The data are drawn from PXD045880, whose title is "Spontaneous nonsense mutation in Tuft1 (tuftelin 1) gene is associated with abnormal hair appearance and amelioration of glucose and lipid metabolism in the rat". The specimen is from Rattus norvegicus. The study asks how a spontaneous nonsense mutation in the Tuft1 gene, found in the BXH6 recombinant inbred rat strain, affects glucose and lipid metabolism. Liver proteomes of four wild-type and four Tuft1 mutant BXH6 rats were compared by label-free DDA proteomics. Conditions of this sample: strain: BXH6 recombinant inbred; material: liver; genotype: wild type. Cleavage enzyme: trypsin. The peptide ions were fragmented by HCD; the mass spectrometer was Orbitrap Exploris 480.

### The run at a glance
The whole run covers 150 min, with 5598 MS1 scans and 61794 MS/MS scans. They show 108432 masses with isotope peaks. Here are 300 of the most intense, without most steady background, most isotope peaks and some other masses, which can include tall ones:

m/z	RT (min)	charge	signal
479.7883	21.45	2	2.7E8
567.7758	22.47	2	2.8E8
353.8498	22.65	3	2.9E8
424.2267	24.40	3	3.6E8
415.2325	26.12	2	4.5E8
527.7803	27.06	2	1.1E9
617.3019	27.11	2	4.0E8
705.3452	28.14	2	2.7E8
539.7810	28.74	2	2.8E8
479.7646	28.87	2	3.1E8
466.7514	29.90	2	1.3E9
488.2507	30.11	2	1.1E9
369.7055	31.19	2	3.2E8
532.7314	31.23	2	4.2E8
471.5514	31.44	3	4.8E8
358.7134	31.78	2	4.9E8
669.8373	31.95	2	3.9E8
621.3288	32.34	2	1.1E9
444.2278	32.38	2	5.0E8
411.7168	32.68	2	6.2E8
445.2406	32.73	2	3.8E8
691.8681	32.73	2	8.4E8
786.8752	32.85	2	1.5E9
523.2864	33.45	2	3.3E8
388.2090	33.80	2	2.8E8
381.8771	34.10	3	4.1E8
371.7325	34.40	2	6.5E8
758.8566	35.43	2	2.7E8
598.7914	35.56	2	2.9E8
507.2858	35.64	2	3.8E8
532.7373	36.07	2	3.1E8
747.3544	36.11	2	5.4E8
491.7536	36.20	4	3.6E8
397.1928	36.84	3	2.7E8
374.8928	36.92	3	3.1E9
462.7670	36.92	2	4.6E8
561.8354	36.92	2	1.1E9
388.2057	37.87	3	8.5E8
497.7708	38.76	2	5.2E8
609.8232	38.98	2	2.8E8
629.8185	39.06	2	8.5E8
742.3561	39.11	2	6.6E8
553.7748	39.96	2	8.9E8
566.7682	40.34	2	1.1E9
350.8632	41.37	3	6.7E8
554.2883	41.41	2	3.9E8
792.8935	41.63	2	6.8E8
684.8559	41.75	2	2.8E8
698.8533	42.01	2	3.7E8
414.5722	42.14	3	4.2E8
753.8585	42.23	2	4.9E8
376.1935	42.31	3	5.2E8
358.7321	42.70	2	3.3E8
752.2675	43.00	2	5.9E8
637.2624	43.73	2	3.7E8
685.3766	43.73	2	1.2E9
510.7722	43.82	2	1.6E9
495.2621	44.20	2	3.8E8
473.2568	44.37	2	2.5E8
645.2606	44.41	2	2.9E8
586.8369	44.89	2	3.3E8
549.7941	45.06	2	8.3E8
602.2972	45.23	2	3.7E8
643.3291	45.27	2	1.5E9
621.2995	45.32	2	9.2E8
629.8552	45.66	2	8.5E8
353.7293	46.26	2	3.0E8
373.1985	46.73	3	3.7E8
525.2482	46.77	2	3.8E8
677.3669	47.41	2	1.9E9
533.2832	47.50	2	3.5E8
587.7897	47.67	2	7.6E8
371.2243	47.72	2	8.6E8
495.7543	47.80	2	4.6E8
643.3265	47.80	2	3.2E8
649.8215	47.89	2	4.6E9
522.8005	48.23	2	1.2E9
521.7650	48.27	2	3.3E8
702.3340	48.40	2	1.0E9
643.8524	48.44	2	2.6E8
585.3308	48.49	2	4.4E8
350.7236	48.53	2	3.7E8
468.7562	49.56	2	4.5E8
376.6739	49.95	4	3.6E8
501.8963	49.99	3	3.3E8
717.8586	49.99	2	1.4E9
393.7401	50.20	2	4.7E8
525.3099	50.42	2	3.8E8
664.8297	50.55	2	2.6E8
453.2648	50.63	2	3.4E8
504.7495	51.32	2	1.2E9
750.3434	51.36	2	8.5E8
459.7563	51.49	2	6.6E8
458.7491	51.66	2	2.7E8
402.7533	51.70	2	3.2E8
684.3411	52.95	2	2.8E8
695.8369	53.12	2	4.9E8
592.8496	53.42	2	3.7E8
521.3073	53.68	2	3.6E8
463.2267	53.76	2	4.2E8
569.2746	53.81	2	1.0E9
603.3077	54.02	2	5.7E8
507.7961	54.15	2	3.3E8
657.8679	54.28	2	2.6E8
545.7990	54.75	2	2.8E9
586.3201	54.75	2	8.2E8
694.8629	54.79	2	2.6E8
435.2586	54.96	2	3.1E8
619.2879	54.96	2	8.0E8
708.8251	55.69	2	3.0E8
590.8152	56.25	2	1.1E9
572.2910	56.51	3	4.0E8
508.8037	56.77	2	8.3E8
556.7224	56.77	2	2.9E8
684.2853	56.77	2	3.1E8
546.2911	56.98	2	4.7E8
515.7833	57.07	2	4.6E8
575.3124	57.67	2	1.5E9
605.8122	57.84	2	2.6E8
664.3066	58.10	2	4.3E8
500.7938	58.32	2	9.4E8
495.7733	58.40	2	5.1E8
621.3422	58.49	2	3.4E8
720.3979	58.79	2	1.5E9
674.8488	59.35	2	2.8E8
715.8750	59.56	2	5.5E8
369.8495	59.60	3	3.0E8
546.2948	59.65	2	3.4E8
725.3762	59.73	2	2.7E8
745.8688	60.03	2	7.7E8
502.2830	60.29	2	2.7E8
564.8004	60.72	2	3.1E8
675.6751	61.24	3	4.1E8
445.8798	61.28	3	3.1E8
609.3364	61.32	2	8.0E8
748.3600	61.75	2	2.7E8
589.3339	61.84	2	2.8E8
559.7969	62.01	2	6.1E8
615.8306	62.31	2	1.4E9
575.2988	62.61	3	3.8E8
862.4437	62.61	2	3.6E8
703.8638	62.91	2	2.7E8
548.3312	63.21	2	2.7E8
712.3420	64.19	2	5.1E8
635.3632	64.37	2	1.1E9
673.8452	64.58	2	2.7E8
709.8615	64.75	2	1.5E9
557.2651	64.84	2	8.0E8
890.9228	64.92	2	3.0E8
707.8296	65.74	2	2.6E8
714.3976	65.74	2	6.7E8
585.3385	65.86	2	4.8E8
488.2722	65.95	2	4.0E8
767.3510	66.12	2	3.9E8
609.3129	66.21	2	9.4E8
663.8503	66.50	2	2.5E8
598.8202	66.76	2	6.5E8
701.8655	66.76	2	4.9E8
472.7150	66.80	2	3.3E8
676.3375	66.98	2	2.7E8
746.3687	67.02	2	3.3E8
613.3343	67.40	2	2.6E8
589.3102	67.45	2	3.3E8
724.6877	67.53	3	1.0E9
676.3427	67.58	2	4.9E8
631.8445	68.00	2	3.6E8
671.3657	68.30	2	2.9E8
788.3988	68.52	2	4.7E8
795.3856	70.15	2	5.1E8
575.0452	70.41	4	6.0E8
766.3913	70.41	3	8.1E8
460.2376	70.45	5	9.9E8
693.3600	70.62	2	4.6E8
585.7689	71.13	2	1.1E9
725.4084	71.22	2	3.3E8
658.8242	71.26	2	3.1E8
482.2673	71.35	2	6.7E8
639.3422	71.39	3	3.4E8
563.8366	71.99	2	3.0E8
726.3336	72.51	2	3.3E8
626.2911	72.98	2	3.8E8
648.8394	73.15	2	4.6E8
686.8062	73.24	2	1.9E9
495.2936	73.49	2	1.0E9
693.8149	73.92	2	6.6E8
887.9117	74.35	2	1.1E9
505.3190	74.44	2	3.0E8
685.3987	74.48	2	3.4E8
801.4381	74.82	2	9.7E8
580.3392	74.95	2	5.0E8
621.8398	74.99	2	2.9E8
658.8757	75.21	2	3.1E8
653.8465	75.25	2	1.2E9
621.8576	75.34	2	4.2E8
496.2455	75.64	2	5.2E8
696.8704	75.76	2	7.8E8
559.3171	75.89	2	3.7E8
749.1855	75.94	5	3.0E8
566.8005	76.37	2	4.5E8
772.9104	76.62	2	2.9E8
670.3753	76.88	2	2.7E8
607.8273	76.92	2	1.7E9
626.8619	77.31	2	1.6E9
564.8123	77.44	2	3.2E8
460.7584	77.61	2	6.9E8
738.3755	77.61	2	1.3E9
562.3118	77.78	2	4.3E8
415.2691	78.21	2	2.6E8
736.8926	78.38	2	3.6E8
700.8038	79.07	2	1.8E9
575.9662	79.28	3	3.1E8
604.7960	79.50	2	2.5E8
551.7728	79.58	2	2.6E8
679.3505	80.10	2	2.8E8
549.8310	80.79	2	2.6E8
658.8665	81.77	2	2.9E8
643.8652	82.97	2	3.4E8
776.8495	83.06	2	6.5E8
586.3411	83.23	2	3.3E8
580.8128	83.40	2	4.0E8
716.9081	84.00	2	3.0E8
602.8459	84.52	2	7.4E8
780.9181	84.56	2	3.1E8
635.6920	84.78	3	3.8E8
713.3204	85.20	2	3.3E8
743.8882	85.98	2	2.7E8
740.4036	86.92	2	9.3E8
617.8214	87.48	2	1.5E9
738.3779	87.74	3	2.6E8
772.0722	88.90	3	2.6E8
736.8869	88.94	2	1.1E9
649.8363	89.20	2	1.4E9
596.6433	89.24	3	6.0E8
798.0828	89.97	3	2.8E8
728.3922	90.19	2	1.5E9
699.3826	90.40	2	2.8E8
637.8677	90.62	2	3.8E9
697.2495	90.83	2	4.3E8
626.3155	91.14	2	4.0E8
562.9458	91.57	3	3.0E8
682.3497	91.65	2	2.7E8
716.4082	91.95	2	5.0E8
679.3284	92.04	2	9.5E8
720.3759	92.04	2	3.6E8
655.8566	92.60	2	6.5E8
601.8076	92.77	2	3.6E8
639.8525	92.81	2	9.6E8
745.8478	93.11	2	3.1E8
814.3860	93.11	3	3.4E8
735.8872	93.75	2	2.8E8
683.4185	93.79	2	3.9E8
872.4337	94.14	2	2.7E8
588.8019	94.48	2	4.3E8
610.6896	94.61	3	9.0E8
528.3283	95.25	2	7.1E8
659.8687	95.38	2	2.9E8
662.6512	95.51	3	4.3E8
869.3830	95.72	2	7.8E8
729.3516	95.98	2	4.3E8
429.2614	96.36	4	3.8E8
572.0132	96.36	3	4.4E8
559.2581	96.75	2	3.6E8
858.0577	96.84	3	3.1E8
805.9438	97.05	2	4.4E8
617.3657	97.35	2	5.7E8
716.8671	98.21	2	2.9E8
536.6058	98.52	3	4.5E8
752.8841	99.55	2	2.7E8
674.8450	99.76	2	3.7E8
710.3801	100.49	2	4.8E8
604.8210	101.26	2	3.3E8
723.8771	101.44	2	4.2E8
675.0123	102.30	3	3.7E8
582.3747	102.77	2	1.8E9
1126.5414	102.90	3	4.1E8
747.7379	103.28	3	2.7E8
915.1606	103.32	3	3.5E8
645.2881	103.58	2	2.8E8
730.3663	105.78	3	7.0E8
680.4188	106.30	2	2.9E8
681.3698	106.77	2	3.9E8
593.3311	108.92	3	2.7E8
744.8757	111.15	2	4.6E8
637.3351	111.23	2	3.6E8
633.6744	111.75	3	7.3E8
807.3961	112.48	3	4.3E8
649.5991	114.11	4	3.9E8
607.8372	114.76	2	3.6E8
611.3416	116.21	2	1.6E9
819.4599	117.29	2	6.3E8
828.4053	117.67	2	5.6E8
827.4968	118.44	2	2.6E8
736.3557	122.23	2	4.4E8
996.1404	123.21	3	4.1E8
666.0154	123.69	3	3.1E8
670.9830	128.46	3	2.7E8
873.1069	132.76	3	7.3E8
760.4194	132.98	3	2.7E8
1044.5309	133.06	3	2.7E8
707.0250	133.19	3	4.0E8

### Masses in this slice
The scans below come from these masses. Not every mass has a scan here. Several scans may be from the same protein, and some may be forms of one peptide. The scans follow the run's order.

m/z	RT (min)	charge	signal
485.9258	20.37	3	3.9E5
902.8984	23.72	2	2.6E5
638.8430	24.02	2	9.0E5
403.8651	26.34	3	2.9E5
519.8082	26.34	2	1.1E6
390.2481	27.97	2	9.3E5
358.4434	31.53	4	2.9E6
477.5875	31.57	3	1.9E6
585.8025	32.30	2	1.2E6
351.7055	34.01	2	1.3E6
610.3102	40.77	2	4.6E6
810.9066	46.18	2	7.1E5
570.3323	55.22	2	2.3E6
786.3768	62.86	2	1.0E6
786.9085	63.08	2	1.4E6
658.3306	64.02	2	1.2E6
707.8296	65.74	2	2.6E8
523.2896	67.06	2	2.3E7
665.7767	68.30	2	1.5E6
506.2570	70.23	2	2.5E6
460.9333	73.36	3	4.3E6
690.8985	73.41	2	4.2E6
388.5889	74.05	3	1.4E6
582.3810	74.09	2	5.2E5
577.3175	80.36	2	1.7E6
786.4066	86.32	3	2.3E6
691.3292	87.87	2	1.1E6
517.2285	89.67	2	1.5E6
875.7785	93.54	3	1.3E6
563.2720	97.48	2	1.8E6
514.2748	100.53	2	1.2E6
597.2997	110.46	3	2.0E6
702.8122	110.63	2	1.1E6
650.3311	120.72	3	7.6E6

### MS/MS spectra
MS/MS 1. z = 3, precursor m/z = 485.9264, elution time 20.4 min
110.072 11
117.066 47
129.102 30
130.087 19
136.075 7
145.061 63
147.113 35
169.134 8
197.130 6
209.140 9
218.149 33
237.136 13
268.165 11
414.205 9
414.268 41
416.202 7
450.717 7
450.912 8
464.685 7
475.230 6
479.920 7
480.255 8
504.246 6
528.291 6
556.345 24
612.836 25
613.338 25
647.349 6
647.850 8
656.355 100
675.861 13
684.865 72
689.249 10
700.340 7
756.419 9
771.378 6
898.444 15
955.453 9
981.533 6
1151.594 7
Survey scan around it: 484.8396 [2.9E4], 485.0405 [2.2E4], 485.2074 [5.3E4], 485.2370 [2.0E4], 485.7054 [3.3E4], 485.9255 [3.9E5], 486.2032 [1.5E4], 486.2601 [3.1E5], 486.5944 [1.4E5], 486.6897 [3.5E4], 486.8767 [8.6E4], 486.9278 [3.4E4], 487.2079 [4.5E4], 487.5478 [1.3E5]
Shortlist:
- SGSSRPQAEAAPVAK (confidence 0.99)
Fragment assignments: 117.07 -> a2, 129.10 -> y1-H2O, 130.09 -> y1-NH3, 145.06 -> b2, 147.11 -> y1, 169.13 -> PV-CO internal, 197.13 -> PV internal, 218.15 -> y2, 268.17 -> APV internal, 414.27 -> y4, 450.72 -> b9^2, 475.23 -> b5, 479.92 -> p-H2O^3, 480.26 -> p-NH3^3, 556.35 -> y6, 612.84 -> y12^2, 613.34 -> y12^2 M+1, 647.35 -> y13-H2O^2, 647.85 -> y13-NH3^2, 656.36 -> y13^2, 675.86 -> y14-H2O^2, 684.87 -> y14^2, 700.34 -> b7, 756.42 -> y8, 771.38 -> b8, 981.53 -> y10

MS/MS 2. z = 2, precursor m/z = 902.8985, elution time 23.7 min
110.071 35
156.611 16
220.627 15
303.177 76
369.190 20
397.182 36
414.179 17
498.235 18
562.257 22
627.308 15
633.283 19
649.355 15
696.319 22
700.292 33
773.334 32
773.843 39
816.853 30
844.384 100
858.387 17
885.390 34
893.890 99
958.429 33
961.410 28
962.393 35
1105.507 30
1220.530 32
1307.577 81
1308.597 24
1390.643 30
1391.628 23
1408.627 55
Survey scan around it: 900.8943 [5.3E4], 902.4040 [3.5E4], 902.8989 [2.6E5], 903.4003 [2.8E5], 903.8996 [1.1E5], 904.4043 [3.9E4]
Shortlist:
- ATSHTSDFNPNAGSDQR (confidence 0.99)
Fragment assignments: 110.07 -> immonium H, 303.18 -> y2, 369.19 -> a4, 397.18 -> b4, 414.18 -> y8-NH3^2, 498.24 -> b5, 562.26 -> y5, 633.28 -> y6, 700.29 -> b7, 773.33 -> y14^2, 816.85 -> y15^2, 844.38 -> y8, 858.39 -> y16-H2O^2, 893.89 -> p-H2O^2, 958.43 -> y9, 961.41 -> b9, 1105.51 -> y10, 1220.53 -> y11, 1307.58 -> y12, 1408.63 -> y13

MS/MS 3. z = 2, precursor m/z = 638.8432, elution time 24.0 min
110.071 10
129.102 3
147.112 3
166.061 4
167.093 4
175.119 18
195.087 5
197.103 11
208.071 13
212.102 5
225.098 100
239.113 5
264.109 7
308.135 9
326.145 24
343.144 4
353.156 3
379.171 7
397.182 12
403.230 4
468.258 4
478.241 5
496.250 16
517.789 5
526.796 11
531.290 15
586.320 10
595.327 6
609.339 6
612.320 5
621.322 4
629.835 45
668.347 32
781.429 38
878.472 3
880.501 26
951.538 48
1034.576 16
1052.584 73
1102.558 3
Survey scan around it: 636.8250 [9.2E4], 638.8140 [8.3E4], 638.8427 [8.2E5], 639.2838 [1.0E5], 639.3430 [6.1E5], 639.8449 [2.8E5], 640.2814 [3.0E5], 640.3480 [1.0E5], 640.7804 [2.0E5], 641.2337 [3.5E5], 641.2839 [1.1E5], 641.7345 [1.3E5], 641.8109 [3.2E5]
Shortlist:
- SHTAVIHQLDR (confidence 0.99)
Fragment assignments: 110.07 -> immonium H, 175.12 -> y1, 197.10 -> a2, 225.10 -> b2, 239.11 -> HT internal, 308.14 -> b3-H2O, 326.15 -> b3, 379.17 -> b4-H2O, 397.18 -> b4, 403.23 -> y3, 468.26 -> a5, 478.24 -> b5-H2O, 496.25 -> b5, 517.79 -> y9-H2O^2, 526.80 -> y9^2, 531.29 -> y4, 586.32 -> y10-H2O^2, 595.33 -> y10^2, 609.34 -> b6, 629.84 -> p-H2O^2, 668.35 -> y5, 781.43 -> y6, 880.50 -> y7, 951.54 -> y8, 1034.58 -> y9-H2O, 1052.58 -> y9, 1102.56 -> b10

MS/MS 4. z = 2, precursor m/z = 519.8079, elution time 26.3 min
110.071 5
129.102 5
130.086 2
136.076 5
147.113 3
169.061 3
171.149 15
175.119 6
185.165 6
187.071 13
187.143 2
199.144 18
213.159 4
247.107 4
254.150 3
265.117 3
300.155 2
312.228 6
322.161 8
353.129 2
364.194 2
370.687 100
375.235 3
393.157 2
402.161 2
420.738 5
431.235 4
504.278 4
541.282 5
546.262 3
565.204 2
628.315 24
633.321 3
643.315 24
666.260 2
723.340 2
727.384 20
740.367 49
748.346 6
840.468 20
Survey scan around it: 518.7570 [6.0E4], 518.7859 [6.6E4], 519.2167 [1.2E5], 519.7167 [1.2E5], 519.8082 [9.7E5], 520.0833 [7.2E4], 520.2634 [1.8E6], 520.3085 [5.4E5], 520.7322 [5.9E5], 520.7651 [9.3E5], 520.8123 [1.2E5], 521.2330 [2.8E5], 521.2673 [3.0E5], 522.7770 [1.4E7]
Shortlist:
- VVIVSSAAHR (confidence 0.99)
Fragment assignments: 110.07 -> immonium H, 171.15 -> a2, 175.12 -> y1, 199.14 -> b2, 312.23 -> b3, 364.19 -> y7^2, 420.74 -> y8^2, 541.28 -> y5, 628.32 -> y6, 727.38 -> y7, 840.47 -> y8
Another precursor seems to contribute: EGIPPDQQR, 2+, precursor 520.26. Ions: 187.07 -> b2, 300.16 -> b3, 431.24 -> y3, 546.26 -> y4, 643.32 -> y5, 740.37 -> y6

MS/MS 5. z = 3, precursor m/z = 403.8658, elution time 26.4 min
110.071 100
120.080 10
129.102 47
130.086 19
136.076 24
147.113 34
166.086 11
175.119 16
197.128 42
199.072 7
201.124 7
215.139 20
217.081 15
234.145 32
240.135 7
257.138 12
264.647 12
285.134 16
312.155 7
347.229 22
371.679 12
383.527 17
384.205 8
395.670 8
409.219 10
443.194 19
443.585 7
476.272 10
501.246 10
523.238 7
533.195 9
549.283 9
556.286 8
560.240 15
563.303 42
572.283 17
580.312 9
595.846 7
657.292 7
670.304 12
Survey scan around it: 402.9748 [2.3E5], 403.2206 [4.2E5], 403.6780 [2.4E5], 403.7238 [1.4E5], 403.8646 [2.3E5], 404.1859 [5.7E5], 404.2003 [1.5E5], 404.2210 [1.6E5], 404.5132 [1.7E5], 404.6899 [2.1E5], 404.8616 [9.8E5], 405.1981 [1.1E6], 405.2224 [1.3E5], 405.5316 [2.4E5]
Shortlist:
- HSLYHYAYR (confidence 0.98)
Fragment assignments: 110.07 -> immonium H, 136.08 -> immonium Y, 175.12 -> y1, 409.22 -> y3, 501.25 -> b4, 572.28 -> y4

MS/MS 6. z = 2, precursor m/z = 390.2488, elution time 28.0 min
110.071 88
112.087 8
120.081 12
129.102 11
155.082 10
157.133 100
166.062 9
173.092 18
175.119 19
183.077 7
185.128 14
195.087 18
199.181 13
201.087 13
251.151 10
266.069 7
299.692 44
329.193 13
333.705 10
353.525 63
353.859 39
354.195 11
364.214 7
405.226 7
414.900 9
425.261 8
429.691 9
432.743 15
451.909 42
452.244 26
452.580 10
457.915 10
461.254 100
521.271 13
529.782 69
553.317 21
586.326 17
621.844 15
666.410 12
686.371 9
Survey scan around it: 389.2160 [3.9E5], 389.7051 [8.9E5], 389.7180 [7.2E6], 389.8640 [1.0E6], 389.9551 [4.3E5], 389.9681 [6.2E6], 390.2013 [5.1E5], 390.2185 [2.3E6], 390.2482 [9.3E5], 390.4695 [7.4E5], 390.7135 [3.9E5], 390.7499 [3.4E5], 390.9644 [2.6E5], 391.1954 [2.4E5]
Shortlist:
- ILAGLHR (confidence 0.95)
Fragment assignments: 110.07 -> immonium H, 112.09 -> immonium R-NH3, 175.12 -> y1, 199.18 -> a2, 333.71 -> y6^2, 425.26 -> y3, 553.32 -> y5, 666.41 -> y6

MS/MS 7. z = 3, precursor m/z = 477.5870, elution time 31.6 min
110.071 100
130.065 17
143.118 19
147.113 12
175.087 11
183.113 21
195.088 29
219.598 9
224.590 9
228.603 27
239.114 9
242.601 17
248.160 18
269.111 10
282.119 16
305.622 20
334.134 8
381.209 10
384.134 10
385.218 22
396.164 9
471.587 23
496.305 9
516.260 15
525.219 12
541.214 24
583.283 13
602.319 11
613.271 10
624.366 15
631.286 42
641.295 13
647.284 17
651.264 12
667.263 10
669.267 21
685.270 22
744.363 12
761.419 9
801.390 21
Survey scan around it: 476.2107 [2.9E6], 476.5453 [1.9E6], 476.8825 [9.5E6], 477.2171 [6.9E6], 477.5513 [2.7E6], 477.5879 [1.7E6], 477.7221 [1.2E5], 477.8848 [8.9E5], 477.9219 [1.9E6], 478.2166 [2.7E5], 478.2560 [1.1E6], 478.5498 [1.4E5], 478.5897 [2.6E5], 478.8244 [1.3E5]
Shortlist:
- QVEEALHQLHAR (confidence 0.90)
Fragment assignments: 110.07 -> immonium H, 381.21 -> y6^2, 471.59 -> p-H2O^3, 496.31 -> y4, 516.26 -> b9-NH3^2, 602.32 -> y10^2, 624.37 -> y5, 761.42 -> y6

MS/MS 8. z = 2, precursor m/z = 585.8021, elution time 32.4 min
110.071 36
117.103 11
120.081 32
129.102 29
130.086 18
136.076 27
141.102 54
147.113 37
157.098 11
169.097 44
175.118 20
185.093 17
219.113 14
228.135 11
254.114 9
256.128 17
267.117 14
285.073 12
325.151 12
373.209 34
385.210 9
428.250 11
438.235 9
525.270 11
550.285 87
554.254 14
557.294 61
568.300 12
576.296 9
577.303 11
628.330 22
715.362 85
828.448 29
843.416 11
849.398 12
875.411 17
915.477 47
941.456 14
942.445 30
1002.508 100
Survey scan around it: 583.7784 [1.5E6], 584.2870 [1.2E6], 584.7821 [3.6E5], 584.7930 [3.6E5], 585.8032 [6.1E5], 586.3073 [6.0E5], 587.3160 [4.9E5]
Shortlist:
- APSSLSAPSPEK (confidence 0.99)
Fragment assignments: 129.10 -> y1-H2O, 130.09 -> y1-NH3, 141.10 -> a2, 147.11 -> y1, 157.10 -> PS-CO internal, 169.10 -> b2, 185.09 -> PS internal, 228.14 -> a3, 256.13 -> b3, 325.15 -> b4-H2O, 373.21 -> y3, 385.21 -> PSSL internal, 438.24 -> b5-H2O, 525.27 -> b6-H2O, 550.29 -> y11^2, 557.29 -> y5, 628.33 -> y6, 715.36 -> y7, 828.45 -> y8, 915.48 -> y9, 1002.51 -> y10

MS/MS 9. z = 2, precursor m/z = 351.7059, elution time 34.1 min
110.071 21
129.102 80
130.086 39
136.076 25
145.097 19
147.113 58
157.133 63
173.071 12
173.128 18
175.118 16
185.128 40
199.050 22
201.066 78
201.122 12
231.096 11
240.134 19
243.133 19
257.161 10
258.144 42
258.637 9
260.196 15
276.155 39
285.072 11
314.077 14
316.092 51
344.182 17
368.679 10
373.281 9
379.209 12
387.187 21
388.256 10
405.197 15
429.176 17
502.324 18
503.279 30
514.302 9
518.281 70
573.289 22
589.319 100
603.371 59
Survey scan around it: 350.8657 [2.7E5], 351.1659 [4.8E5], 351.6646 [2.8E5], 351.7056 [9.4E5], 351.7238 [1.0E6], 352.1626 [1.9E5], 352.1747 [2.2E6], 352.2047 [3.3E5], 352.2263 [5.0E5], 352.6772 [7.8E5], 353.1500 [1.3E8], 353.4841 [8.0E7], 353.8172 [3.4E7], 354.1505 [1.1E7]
Shortlist:
- LAGWAGK (confidence 0.85)
Fragment assignments: 129.10 -> y1-H2O, 130.09 -> y1-NH3, 147.11 -> y1, 157.13 -> a2, 185.13 -> b2, 257.16 -> y3-H2O, 258.14 -> y3-NH3, 518.28 -> y5, 589.32 -> y6

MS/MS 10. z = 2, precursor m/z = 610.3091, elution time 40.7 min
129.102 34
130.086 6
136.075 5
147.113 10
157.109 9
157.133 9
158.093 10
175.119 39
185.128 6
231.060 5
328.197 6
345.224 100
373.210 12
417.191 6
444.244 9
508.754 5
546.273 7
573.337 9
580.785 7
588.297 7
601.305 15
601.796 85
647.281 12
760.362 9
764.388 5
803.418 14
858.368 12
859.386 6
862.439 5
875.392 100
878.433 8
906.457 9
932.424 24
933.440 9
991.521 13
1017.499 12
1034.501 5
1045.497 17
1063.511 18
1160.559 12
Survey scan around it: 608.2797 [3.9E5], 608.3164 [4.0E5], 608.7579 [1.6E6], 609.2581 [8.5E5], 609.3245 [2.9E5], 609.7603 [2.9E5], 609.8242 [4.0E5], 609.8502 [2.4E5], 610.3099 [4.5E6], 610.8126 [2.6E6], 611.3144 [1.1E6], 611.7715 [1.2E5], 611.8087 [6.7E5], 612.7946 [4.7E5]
Shortlist:
- RMETELDGLR (confidence 0.99)
Fragment assignments: 157.11 -> y1-H2O, 158.09 -> y1-NH3, 175.12 -> y1, 328.20 -> y3-NH3, 345.22 -> y3, 417.19 -> b3, 573.34 -> y5, 601.31 -> p-H2O^2, 601.80 -> p-NH3^2, 647.28 -> b5, 760.36 -> b6, 803.42 -> y7, 858.37 -> b7-NH3, 875.39 -> b7, 1017.50 -> a9, 1045.50 -> b9, 1063.51 -> y9

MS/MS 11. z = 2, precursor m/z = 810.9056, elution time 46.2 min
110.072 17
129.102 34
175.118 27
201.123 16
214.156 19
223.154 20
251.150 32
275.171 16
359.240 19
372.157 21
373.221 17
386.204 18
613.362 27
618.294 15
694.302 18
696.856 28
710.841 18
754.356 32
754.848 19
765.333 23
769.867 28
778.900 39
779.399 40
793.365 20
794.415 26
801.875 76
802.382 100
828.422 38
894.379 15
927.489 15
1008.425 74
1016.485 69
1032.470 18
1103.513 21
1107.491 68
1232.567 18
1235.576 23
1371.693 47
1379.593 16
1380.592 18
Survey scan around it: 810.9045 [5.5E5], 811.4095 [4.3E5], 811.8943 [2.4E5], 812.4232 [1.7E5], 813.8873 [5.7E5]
Shortlist:
- ISGQKVNEAAC[Methylthio]DIAR (confidence 0.90)
Fragment assignments: 175.12 -> y1, 201.12 -> b2, 359.24 -> y3, 386.20 -> b4, 613.36 -> b6, 618.29 -> y11^2, 694.30 -> y6, 710.84 -> y13^2, 754.36 -> y14^2, 765.33 -> y7, 801.88 -> p-H2O^2, 802.38 -> p-NH3^2, 894.38 -> y8, 927.49 -> b9, 1008.43 -> y9, 1107.49 -> y10, 1235.58 -> y11

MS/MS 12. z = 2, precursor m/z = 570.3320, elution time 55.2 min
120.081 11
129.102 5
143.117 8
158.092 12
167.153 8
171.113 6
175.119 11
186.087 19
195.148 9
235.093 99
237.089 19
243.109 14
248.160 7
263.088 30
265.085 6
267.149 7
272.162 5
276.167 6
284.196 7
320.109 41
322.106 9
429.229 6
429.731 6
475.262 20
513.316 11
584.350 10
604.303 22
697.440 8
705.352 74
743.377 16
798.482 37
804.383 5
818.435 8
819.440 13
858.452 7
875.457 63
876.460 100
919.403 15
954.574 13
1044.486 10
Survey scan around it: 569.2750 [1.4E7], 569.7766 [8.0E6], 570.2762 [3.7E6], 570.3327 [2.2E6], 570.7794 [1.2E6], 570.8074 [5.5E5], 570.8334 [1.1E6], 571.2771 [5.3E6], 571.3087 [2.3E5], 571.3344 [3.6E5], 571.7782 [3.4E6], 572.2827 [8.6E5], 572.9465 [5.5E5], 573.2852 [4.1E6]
Shortlist:
- NAGVTLAPLQR (confidence 0.99)
Fragment assignments: 158.09 -> a2, 175.12 -> y1, 186.09 -> b2, 243.11 -> b3, 513.32 -> y4, 584.35 -> y5, 697.44 -> y6, 798.48 -> y7, 954.57 -> y9
Another precursor seems to contribute: C[Methylthio]LGLTEAQTR, 2+, precursor 569.27. Ions: 263.09 -> b2, 276.17 -> y2, 320.11 -> b3, 475.26 -> y4, 604.30 -> y5, 705.35 -> y6, 818.44 -> y7, 875.46 -> y8

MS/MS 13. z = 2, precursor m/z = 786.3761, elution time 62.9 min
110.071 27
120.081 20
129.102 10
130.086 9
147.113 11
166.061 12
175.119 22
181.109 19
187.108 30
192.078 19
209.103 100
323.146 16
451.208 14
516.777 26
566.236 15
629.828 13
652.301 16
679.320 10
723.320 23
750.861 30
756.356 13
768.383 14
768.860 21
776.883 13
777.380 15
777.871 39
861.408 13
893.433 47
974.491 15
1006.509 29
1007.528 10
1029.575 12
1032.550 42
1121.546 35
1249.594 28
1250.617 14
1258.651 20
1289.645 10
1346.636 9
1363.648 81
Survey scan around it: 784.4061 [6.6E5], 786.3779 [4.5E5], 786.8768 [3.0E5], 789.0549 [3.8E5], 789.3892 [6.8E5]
Shortlist:
- AHNQDLGLAGSC[Methylthio]LAR (confidence 0.99)
Fragment assignments: 110.07 -> immonium H, 175.12 -> y1, 181.11 -> a2, 209.10 -> b2, 323.15 -> b3, 451.21 -> b4, 566.24 -> b5, 652.30 -> y6, 679.32 -> b6, 723.32 -> y7, 750.86 -> y14^2, 777.38 -> p-H2O^2, 777.87 -> p-NH3^2, 893.43 -> y9, 1006.51 -> y10, 1121.55 -> y11, 1249.59 -> y12, 1346.64 -> y13-NH3, 1363.65 -> y13

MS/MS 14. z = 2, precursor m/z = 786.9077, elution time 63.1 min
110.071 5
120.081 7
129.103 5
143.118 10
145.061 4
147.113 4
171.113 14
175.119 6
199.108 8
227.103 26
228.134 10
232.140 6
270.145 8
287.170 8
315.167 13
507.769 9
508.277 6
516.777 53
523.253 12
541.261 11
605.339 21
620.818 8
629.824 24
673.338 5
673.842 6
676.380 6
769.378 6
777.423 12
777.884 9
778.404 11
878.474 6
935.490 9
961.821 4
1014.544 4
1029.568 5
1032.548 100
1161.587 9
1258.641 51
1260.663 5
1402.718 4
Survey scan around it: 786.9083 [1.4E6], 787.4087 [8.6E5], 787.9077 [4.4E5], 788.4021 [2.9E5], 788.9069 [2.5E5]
Shortlist:
- GLGSPEPGTTAPYLGR (confidence 0.99)
Fragment assignments: 143.12 -> a2, 145.06 -> GS internal, 171.11 -> b2, 175.12 -> y1, 199.11 -> PE-CO internal, 227.10 -> PE internal, 228.13 -> b3, 232.14 -> y2, 270.15 -> TAP internal, 287.17 -> a4, 315.17 -> b4, 507.77 -> y10-H2O^2, 516.78 -> y10^2, 523.25 -> b6-H2O, 541.26 -> b6, 605.34 -> y5, 620.82 -> y12-H2O^2, 629.82 -> y12^2, 673.34 -> y13^2, 673.84 -> y13^2 M+1, 676.38 -> y6, 777.42 -> y7, 878.47 -> y8, 935.49 -> y9, 1014.54 -> y10-H2O, 1032.55 -> y10, 1161.59 -> y11, 1258.64 -> y12

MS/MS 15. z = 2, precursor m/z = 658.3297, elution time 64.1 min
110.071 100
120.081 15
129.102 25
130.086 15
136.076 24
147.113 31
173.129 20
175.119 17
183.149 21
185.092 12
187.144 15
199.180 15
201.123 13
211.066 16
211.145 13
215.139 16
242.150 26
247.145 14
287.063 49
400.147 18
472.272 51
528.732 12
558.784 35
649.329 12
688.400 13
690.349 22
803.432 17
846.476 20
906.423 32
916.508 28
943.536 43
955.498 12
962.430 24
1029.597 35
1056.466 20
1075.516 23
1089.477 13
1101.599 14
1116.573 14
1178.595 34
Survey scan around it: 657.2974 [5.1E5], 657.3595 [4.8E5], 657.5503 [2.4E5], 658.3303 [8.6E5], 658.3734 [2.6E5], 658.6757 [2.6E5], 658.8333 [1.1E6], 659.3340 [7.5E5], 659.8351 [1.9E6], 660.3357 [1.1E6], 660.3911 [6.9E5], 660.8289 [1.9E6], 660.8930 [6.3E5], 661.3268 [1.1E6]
Shortlist:
- HC[Methylthio]ILDVSGNAIK (confidence 0.99)
Fragment assignments: 110.07 -> immonium H, 129.10 -> y1-H2O, 130.09 -> y1-NH3, 147.11 -> y1, 287.06 -> b2, 400.15 -> b3, 528.73 -> b10^2, 649.33 -> p-H2O^2, 688.40 -> y7, 803.43 -> y8, 916.51 -> y9, 1029.60 -> y10, 1056.47 -> b10, 1178.60 -> y11

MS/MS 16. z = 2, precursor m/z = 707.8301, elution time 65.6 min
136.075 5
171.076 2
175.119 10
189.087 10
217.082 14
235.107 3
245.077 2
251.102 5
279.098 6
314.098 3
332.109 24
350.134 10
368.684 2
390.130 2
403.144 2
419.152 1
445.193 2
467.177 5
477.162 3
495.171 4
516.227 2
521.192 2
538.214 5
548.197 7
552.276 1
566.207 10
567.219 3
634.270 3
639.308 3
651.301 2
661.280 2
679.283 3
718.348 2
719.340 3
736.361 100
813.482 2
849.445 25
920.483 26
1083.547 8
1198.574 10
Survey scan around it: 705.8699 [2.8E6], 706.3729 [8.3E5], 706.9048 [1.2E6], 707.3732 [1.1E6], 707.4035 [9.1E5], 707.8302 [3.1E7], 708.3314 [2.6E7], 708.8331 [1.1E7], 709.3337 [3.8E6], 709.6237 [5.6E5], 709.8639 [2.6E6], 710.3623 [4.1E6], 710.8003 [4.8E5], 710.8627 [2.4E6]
Shortlist:
- SEDYALPSYVDR (confidence 0.99)
Fragment assignments: 136.08 -> immonium Y, 175.12 -> y1, 189.09 -> a2, 217.08 -> b2, 235.11 -> YA internal, 245.08 -> ED internal, 251.10 -> SY internal, 279.10 -> DY internal, 314.10 -> b3-H2O, 332.11 -> b3, 350.13 -> DYA internal, 368.68 -> y6^2, 467.18 -> a4, 477.16 -> b4-H2O, 495.17 -> b4, 538.21 -> a5, 548.20 -> b5-H2O, 552.28 -> y4, 566.21 -> b5, 639.31 -> y5, 661.28 -> b6-H2O, 718.35 -> y6-H2O, 719.34 -> y6-NH3, 736.36 -> y6, 849.45 -> y7, 920.48 -> y8, 1083.55 -> y9, 1198.57 -> y10

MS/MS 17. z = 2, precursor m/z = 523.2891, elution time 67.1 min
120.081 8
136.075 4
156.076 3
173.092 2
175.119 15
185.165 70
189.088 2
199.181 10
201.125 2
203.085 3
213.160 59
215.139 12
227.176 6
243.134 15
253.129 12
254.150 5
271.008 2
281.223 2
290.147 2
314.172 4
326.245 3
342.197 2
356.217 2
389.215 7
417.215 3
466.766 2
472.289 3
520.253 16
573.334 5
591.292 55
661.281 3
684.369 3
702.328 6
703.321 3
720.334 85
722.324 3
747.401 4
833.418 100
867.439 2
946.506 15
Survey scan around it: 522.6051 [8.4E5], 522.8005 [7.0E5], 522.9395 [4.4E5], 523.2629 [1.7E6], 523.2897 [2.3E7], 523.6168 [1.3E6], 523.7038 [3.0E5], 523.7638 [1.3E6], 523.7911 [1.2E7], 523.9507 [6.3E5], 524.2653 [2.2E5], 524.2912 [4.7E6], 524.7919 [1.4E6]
Shortlist:
- VLIEAMVDR (confidence 0.99)
Fragment assignments: 175.12 -> y1, 185.17 -> a2, 199.18 -> LI-CO internal, 203.09 -> AM internal, 213.16 -> b2, 215.14 -> IE-CO internal, 227.18 -> LI internal, 243.13 -> IE internal, 290.15 -> y2, 314.17 -> IEA internal, 326.25 -> b3, 356.22 -> LIE internal, 389.22 -> y3, 417.22 -> y7^2, 520.25 -> y4, 591.29 -> y5, 702.33 -> y6-H2O, 720.33 -> y6, 833.42 -> y7, 946.51 -> y8

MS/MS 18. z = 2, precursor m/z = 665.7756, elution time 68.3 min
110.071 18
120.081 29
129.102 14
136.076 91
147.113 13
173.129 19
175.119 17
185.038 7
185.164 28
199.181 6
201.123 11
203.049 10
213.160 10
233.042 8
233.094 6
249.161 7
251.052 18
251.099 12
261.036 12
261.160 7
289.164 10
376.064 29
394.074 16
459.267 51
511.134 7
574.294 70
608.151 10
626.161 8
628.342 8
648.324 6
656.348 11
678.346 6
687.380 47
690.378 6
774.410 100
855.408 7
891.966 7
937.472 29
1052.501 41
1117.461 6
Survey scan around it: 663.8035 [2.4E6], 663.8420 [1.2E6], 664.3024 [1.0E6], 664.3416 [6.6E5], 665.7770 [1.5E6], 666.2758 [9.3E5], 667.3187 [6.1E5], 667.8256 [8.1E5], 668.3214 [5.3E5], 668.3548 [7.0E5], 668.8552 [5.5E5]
Shortlist:
- EC[Methylthio]DYSIDGINR (confidence 0.99)
Fragment assignments: 136.08 -> immonium Y, 173.13 -> SI-CO internal, 175.12 -> y1, 201.12 -> SI internal, 251.05 -> a2, 261.04 -> b2-H2O, 289.16 -> y2, 376.06 -> b3-H2O, 394.07 -> b3, 459.27 -> y4, 574.29 -> y5, 626.16 -> b5-H2O, 687.38 -> y6, 774.41 -> y7, 937.47 -> y8, 1052.50 -> y9

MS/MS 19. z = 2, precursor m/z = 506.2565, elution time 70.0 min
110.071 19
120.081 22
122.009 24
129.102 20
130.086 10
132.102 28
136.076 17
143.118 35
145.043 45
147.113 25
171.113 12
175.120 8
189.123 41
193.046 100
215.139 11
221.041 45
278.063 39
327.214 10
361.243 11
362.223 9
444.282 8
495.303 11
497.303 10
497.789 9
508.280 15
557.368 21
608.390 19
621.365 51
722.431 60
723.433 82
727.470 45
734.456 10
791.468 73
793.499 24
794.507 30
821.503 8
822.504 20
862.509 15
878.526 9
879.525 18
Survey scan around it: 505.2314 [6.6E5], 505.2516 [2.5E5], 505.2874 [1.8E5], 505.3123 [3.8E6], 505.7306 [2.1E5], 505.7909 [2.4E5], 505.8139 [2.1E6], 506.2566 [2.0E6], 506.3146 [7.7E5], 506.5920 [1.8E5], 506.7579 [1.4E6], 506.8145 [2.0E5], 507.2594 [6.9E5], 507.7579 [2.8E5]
Shortlist:
- C[Methylthio]AGLLM[Oxidation]TLK (confidence 0.99)
Fragment assignments: 122.01 -> a1, 129.10 -> y1-H2O, 130.09 -> y1-NH3, 147.11 -> y1, 193.05 -> a2, 221.04 -> b2, 278.06 -> b3, 361.24 -> y3, 444.28 -> y4-CH4SO, 508.28 -> y4, 557.37 -> y5-CH4SO, 621.37 -> y5, 727.47 -> y7-CH4SO, 734.46 -> y6, 791.47 -> y7, 862.51 -> y8

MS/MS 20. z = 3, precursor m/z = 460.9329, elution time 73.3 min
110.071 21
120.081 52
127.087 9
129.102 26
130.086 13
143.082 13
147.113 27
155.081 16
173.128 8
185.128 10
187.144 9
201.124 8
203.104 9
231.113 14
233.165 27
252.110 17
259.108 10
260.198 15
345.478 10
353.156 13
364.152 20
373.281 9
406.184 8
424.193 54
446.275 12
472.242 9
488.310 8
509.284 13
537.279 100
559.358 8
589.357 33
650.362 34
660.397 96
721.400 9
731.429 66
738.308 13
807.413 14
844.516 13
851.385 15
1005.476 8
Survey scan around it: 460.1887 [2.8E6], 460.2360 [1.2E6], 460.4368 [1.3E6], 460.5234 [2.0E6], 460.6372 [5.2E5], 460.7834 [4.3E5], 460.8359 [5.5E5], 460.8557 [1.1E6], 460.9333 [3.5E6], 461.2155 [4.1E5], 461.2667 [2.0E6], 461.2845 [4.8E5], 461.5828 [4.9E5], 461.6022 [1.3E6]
Shortlist:
- HNTALLAATDLLK (confidence 0.99)
Fragment assignments: 110.07 -> immonium H, 129.10 -> y1-H2O, 130.09 -> y1-NH3, 143.08 -> AA internal, 147.11 -> y1, 185.13 -> AL internal, 187.14 -> y3^2, 252.11 -> b2, 260.20 -> y2, 353.16 -> b3, 373.28 -> y3, 406.18 -> b4-H2O, 424.19 -> b4, 488.31 -> y4, 509.28 -> a5, 537.28 -> b5, 589.36 -> y5, 650.36 -> b6, 660.40 -> y6, 721.40 -> b7, 731.43 -> y7, 844.52 -> y8

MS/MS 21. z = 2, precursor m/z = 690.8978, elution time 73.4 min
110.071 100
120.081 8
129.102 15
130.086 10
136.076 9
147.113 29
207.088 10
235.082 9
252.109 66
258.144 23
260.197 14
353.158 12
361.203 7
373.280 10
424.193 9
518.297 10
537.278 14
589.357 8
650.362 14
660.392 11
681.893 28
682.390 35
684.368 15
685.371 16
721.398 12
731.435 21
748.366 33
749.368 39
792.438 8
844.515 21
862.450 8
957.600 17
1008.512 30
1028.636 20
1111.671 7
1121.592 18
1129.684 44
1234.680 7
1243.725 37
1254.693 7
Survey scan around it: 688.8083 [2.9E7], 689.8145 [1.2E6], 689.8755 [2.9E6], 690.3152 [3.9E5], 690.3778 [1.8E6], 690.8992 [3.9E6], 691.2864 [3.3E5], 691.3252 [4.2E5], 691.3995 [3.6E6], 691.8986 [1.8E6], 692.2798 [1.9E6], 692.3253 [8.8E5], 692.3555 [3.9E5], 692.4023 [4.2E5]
The same neutral mass as scan 20, in a different charge state and at about the same time. The peaks in common include that scan's b7, y1, y2, y3, y5, y6, y7 and y8.
Shortlist:
- HNTALLAATDLLK (confidence 0.99)
Fragment assignments: 110.07 -> immonium H, 129.10 -> y1-H2O, 130.09 -> y1-NH3, 147.11 -> y1, 235.08 -> b2-NH3, 252.11 -> b2, 260.20 -> y2, 353.16 -> b3, 361.20 -> b7^2, 373.28 -> y3, 424.19 -> b4, 537.28 -> b5, 589.36 -> y5, 650.36 -> b6, 660.39 -> y6, 681.89 -> p-H2O^2, 682.39 -> p-H2O^2 M+1, 721.40 -> b7, 731.44 -> y7, 792.44 -> b8, 844.52 -> y8, 957.60 -> y9, 1008.51 -> b10, 1028.64 -> y10, 1111.67 -> y11-H2O, 1121.59 -> b11, 1129.68 -> y11, 1234.68 -> b12, 1243.73 -> y12

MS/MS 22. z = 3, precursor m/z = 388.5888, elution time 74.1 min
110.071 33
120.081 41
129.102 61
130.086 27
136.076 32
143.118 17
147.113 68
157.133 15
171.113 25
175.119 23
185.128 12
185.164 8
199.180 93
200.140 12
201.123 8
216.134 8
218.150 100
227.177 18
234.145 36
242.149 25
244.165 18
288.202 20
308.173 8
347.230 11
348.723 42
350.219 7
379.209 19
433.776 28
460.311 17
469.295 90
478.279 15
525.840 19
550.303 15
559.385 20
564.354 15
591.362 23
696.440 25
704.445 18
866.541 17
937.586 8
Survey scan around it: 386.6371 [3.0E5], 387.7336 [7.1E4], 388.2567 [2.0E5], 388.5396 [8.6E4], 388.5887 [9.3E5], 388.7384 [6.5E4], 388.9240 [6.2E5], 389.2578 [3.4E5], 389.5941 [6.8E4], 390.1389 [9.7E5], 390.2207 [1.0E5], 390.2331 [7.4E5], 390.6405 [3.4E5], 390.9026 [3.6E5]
Shortlist:
- LLAGLHVLLSK (confidence 0.99)
Fragment assignments: 110.07 -> immonium H, 129.10 -> y1-H2O, 130.09 -> y1-NH3, 143.12 -> GL-CO internal, 147.11 -> y1, 157.13 -> LA-CO internal, 171.11 -> GL internal, 185.13 -> LA internal, 199.18 -> a2, 201.12 -> LS internal, 216.13 -> y2-H2O, 227.18 -> b2, 234.15 -> y2, 242.15 -> LAG internal, 308.17 -> GLH internal, 347.23 -> y3, 348.72 -> y6^2, 350.22 -> LHV internal, 379.21 -> AGLH internal, 433.78 -> y8^2, 460.31 -> y4, 469.30 -> y9^2, 525.84 -> y10^2, 559.39 -> y5, 696.44 -> y6, 704.45 -> b7, 866.54 -> y8, 937.59 -> y9

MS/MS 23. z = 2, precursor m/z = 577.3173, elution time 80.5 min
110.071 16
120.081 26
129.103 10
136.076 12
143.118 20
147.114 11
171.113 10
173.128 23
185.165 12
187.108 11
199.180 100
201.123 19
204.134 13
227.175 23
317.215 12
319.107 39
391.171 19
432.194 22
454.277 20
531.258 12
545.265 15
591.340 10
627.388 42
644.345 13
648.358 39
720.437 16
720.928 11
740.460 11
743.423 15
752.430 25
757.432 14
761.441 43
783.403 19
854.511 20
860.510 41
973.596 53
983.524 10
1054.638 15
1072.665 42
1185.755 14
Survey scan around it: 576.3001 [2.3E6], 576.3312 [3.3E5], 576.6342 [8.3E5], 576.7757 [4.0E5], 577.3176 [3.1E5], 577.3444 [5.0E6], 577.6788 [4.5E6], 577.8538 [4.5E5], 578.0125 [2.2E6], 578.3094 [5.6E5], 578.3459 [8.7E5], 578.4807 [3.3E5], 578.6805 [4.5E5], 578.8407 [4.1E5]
Shortlist:
- AVTVFFNDIK (confidence 0.90)
Fragment assignments: 120.08 -> immonium F, 129.10 -> y1-H2O, 143.12 -> a2, 147.11 -> y1, 171.11 -> b2, 783.40 -> y6, 983.52 -> y8
Another precursor seems to contribute: LLGNM[Oxidation]IVIVLGHHLGK, 3+, precursor 577.34. Ions: 204.13 -> y2, 227.18 -> b2, 454.28 -> y4, 591.34 -> y5, 648.36 -> y6, 757.43 -> b7, 761.44 -> y7, 860.51 -> y8, 973.60 -> y9, 1072.67 -> y10

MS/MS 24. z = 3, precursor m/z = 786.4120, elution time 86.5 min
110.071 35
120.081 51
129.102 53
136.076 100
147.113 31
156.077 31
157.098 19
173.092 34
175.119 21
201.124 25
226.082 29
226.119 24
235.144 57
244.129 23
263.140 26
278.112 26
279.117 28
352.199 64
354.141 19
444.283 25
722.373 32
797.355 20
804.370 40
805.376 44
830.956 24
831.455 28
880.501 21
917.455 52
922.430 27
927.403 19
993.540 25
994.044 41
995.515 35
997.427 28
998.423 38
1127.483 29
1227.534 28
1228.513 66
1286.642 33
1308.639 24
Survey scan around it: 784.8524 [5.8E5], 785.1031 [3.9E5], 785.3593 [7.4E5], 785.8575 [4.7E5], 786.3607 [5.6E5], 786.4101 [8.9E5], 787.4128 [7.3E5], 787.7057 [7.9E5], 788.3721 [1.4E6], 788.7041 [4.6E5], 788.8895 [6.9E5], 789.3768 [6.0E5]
Shortlist:
- ENQPEVSPALQLLQNHDPISK (confidence 0.90)
Fragment assignments: 110.07 -> immonium H, 129.10 -> y1-H2O, 147.11 -> y1, 226.08 -> b2-H2O, 354.14 -> b3-H2O, 444.28 -> y4, 830.96 -> y15^2, 831.46 -> y15^2 M+1, 880.50 -> y16^2, 993.54 -> y18^2, 994.04 -> y18^2 M+1

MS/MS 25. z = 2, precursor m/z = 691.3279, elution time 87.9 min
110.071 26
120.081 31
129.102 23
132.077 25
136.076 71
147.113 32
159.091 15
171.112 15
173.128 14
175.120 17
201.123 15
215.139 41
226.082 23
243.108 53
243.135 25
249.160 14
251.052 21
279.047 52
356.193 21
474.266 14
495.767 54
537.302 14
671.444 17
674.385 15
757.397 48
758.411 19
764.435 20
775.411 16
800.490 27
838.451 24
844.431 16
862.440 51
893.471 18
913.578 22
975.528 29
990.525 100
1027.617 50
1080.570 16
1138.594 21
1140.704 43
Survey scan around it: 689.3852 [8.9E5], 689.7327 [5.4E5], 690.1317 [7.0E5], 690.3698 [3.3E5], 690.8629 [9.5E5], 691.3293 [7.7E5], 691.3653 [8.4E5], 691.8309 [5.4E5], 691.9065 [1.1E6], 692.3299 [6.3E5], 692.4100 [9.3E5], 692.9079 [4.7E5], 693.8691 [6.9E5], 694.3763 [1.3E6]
Shortlist:
- EC[Methylthio]LPENLGGYIK (confidence 0.99)
Fragment assignments: 129.10 -> y1-H2O, 136.08 -> immonium Y, 147.11 -> y1, 251.05 -> a2, 279.05 -> b2, 495.77 -> y9^2, 537.30 -> y5, 764.44 -> y7, 893.47 -> y8, 990.53 -> y9

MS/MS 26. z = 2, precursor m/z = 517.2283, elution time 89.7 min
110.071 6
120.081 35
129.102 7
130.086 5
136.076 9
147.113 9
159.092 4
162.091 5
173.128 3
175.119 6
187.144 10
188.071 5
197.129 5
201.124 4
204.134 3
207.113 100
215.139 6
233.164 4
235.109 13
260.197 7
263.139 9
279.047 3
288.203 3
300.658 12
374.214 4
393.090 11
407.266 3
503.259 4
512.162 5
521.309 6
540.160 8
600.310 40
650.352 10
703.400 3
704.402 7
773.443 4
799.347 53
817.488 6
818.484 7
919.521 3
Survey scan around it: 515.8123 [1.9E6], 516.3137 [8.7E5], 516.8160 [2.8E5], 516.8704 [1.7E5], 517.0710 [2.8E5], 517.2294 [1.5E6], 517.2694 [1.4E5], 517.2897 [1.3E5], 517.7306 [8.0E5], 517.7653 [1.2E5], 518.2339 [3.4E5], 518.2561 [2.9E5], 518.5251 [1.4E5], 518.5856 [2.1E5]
Shortlist:
- SFC[Methylthio]ENFLK (confidence 0.99)
Fragment assignments: 120.08 -> immonium F, 129.10 -> y1-H2O, 130.09 -> y1-NH3, 147.11 -> y1, 207.11 -> a2, 235.11 -> b2, 260.20 -> y2, 279.05 -> C[Methylthio]E internal, 393.09 -> C[Methylthio]EN internal, 407.27 -> y3, 521.31 -> y4, 540.16 -> FC[Methylthio]EN internal, 650.35 -> y5, 799.35 -> y6

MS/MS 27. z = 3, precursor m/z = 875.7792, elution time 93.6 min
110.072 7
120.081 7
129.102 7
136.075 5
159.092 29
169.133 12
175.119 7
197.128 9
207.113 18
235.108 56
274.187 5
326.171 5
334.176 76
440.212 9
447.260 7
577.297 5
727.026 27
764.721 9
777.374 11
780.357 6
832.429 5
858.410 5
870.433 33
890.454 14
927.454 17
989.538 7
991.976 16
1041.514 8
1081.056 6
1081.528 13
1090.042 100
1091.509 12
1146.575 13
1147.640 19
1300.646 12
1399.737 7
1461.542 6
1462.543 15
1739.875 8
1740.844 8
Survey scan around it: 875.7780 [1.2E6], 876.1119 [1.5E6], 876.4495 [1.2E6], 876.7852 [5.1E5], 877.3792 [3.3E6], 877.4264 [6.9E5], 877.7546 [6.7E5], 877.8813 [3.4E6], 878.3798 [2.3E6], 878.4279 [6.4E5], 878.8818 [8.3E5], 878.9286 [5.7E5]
Shortlist:
- SFVLPVENPQDVSSHVIAESSEVR (confidence 0.99)
Fragment assignments: 110.07 -> immonium H, 120.08 -> immonium F, 169.13 -> PV-CO internal, 175.12 -> y1, 197.13 -> PV internal, 207.11 -> a2, 235.11 -> b2, 274.19 -> y2, 326.17 -> PVE internal, 334.18 -> b3, 440.21 -> PVEN internal, 447.26 -> b4, 577.30 -> y5, 764.72 -> y21^3, 777.37 -> y7, 870.43 -> y16^2, 890.45 -> y8, 927.45 -> y17^2, 989.54 -> y9, 991.98 -> y18^2, 1041.51 -> y19^2, 1081.53 -> y20-NH3^2, 1090.04 -> y20^2, 1146.58 -> y21^2, 1300.65 -> y12, 1399.74 -> y13, 1739.88 -> y16

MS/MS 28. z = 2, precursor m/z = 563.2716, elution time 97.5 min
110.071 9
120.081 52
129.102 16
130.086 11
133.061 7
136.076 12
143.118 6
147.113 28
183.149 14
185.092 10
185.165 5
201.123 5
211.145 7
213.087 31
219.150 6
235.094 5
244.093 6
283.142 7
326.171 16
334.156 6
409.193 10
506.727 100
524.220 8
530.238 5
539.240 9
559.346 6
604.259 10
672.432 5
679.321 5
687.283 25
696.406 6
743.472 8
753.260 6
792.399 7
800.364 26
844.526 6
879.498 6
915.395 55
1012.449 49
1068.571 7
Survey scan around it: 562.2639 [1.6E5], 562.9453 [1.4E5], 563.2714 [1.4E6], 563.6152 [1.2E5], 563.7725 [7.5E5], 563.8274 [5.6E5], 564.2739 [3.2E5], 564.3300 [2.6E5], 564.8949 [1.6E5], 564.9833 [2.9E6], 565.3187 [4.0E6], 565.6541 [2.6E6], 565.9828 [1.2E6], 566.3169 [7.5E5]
Shortlist:
- IPDIYDC[Methylthio]IK (confidence 0.99)
Fragment assignments: 129.10 -> y1-H2O, 130.09 -> y1-NH3, 136.08 -> immonium Y, 147.11 -> y1, 183.15 -> a2, 185.09 -> PD-CO internal, 211.15 -> b2, 213.09 -> PD internal, 326.17 -> b3, 409.19 -> y3, 506.73 -> y8^2, 524.22 -> y4, 604.26 -> PDIYD internal, 687.28 -> y5, 753.26 -> PDIYDC[Methylthio] internal, 800.36 -> y6, 915.40 -> y7, 1012.45 -> y8

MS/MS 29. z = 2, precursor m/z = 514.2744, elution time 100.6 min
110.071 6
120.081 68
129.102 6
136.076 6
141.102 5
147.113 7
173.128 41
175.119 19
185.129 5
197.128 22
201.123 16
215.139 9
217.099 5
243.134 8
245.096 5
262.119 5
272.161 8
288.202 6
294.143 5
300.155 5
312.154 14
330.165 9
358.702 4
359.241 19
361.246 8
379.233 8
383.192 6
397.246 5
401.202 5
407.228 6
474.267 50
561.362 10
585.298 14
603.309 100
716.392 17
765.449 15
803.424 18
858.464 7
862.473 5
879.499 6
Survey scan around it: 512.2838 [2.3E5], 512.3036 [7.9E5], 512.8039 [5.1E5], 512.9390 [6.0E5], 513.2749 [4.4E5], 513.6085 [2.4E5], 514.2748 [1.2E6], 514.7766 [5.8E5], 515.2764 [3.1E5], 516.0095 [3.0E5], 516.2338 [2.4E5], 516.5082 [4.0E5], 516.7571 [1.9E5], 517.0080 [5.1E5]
Shortlist:
- [Gln->pyro-Glu]-QISLEDALR (confidence 0.99)
Fragment assignments: 173.13 -> IS-CO internal, 175.12 -> y1, 185.13 -> AL internal, 197.13 -> a2, 201.12 -> IS internal, 215.14 -> LE-CO internal, 243.13 -> LE internal, 288.20 -> y2, 294.14 -> b3-H2O, 300.16 -> DAL internal, 312.15 -> b3, 330.17 -> SLE internal, 358.70 -> y6^2, 359.24 -> y3, 407.23 -> b4-H2O, 474.27 -> y4, 585.30 -> y5-H2O, 603.31 -> y5, 716.39 -> y6, 803.42 -> y7

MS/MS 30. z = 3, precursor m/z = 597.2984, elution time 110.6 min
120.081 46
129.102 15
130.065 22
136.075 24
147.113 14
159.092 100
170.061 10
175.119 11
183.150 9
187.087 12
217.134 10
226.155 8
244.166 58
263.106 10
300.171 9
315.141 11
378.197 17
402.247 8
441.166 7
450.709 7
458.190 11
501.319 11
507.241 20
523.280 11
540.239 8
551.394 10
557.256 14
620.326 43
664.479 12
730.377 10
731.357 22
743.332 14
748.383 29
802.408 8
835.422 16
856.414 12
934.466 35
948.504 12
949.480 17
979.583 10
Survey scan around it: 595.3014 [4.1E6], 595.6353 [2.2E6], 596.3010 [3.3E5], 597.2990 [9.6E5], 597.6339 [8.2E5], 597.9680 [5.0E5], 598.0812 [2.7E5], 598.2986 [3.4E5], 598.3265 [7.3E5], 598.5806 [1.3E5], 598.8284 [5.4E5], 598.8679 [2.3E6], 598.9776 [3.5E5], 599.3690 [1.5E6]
Shortlist:
- QDVDVWLWQLEGSSK (confidence 0.99)
Fragment assignments: 129.10 -> y1-H2O, 147.11 -> y1, 159.09 -> immonium W, 300.17 -> WL internal, 378.20 -> y4, 441.17 -> b4-NH3, 458.19 -> b4, 507.24 -> y5, 557.26 -> b5, 620.33 -> y6, 730.38 -> y7-H2O, 731.36 -> y7-NH3, 743.33 -> b6, 748.38 -> y7, 856.41 -> b7, 934.47 -> y8

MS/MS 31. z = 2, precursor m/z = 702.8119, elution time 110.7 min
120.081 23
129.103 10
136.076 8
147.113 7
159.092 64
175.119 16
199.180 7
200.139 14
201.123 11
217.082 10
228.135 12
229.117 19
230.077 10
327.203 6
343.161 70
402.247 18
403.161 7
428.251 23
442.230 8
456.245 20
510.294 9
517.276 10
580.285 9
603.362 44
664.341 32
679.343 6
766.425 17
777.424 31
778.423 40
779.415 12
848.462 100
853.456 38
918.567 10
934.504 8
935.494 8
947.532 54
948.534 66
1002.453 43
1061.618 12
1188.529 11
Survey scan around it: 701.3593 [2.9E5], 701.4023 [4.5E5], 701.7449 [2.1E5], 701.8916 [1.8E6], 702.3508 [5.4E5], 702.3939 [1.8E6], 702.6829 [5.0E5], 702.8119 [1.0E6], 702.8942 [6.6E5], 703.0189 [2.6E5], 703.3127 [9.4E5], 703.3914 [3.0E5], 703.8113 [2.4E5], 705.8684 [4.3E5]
Shortlist:
- TDWC[Methylthio]SYPFALR (confidence 0.99)
Fragment assignments: 120.08 -> immonium F, 136.08 -> immonium Y, 159.09 -> immonium W, 175.12 -> y1, 217.08 -> b2, 403.16 -> b3, 603.36 -> y5, 766.43 -> y6, 853.46 -> y7, 1002.45 -> y8, 1188.53 -> y9
Another precursor seems to contribute: LDNLVAIFDINR, 2+, precursor 701.89. Ions: 229.12 -> b2, 343.16 -> b3, 402.25 -> y3, 456.25 -> b4, 664.34 -> y5, 777.42 -> y6, 848.46 -> y7, 947.53 -> y8

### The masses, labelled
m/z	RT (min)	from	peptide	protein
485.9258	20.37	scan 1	SGSSRPQAEAAPVAK	Zc3h11a
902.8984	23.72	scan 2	ATSHTSDFNPNAGSDQR	Atxn2
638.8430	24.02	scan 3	SHTAVIHQLDR	Letmd1
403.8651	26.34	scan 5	HSLYHYAYR	Pnpla8
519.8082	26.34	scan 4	VVIVSSAAHR	Dhrs13
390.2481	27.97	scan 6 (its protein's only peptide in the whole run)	ILAGLHR	Arap1 (rests on one peptide)
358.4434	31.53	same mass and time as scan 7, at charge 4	QVEEALHQLHAR	Psmd9
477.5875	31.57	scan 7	QVEEALHQLHAR	Psmd9
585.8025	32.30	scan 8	APSSLSAPSPEK	Dhrs13
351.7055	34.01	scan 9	LAGWAGK	Pcbd1
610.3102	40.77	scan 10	RMETELDGLR	Haao
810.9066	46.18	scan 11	ISGQKVNEAAC[Methylthio]DIAR	Bhmt
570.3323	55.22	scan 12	NAGVTLAPLQR	Nmnat1
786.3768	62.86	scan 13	AHNQDLGLAGSC[Methylthio]LAR	Col4a2
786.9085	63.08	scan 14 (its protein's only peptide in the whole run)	GLGSPEPGTTAPYLGR	Zdhhc5 (rests on one peptide)
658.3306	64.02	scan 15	HC[Methylthio]ILDVSGNAIK	Dlg1 (or a close relative)
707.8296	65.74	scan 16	SEDYALPSYVDR	Cox4i1
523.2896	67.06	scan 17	VLIEAMVDR	Asl
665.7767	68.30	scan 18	EC[Methylthio]DYSIDGINR	Tln2
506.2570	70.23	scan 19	C[Methylthio]AGLLM[Oxidation]TLK	Asl
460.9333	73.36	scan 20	HNTALLAATDLLK	Coq6
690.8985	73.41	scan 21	HNTALLAATDLLK	Coq6
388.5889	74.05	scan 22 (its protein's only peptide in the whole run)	LLAGLHVLLSK	Ubr2 (rests on one peptide)
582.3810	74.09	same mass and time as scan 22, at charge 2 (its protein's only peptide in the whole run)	LLAGLHVLLSK	Ubr2 (rests on one peptide)
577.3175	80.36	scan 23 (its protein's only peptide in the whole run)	AVTVFFNDIK	Slc16a7 (rests on one peptide)
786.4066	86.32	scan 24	ENQPEVSPALQLLQNHDPISK	Crybg1
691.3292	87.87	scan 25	EC[Methylthio]LPENLGGYIK	Ptpn9
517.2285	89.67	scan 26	SFC[Methylthio]ENFLK	Usp24
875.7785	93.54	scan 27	SFVLPVENPQDVSSHVIAESSEVR	Crybg1
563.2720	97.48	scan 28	IPDIYDC[Methylthio]IK	Ppip5k2
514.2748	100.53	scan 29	[Gln->pyro-Glu]-QISLEDALR	Blvra
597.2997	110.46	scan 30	QDVDVWLWQLEGSSK	Haao
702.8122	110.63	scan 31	TDWC[Methylthio]SYPFALR	Paqr9
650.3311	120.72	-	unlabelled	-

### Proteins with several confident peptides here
- Scans 4 and 8: 2 peptides of Dehydrogenase/reductase 13 (Dhrs13, A0ABK0LED0). These scans cover residues 165-174 and 332-343 of its 375 residues.
- Scans 10 and 30: 2 peptides of 3-hydroxyanthranilate 3,4-dioxygenase (Haao, P46953). These scans cover residues 108-117 and 224-238 of its 286 residues.
- Scans 17 and 19: 2 peptides of Argininosuccinate lyase (Asl, P20673). These scans cover residues 138-146 and 307-315 of its 461 residues.
- Scans 24 and 27: 2 peptides of Crystallin beta-gamma domain containing 1 (Crybg1, D3ZD79). These scans cover residues 913-936 and 1121-1141 of its 2080 residues.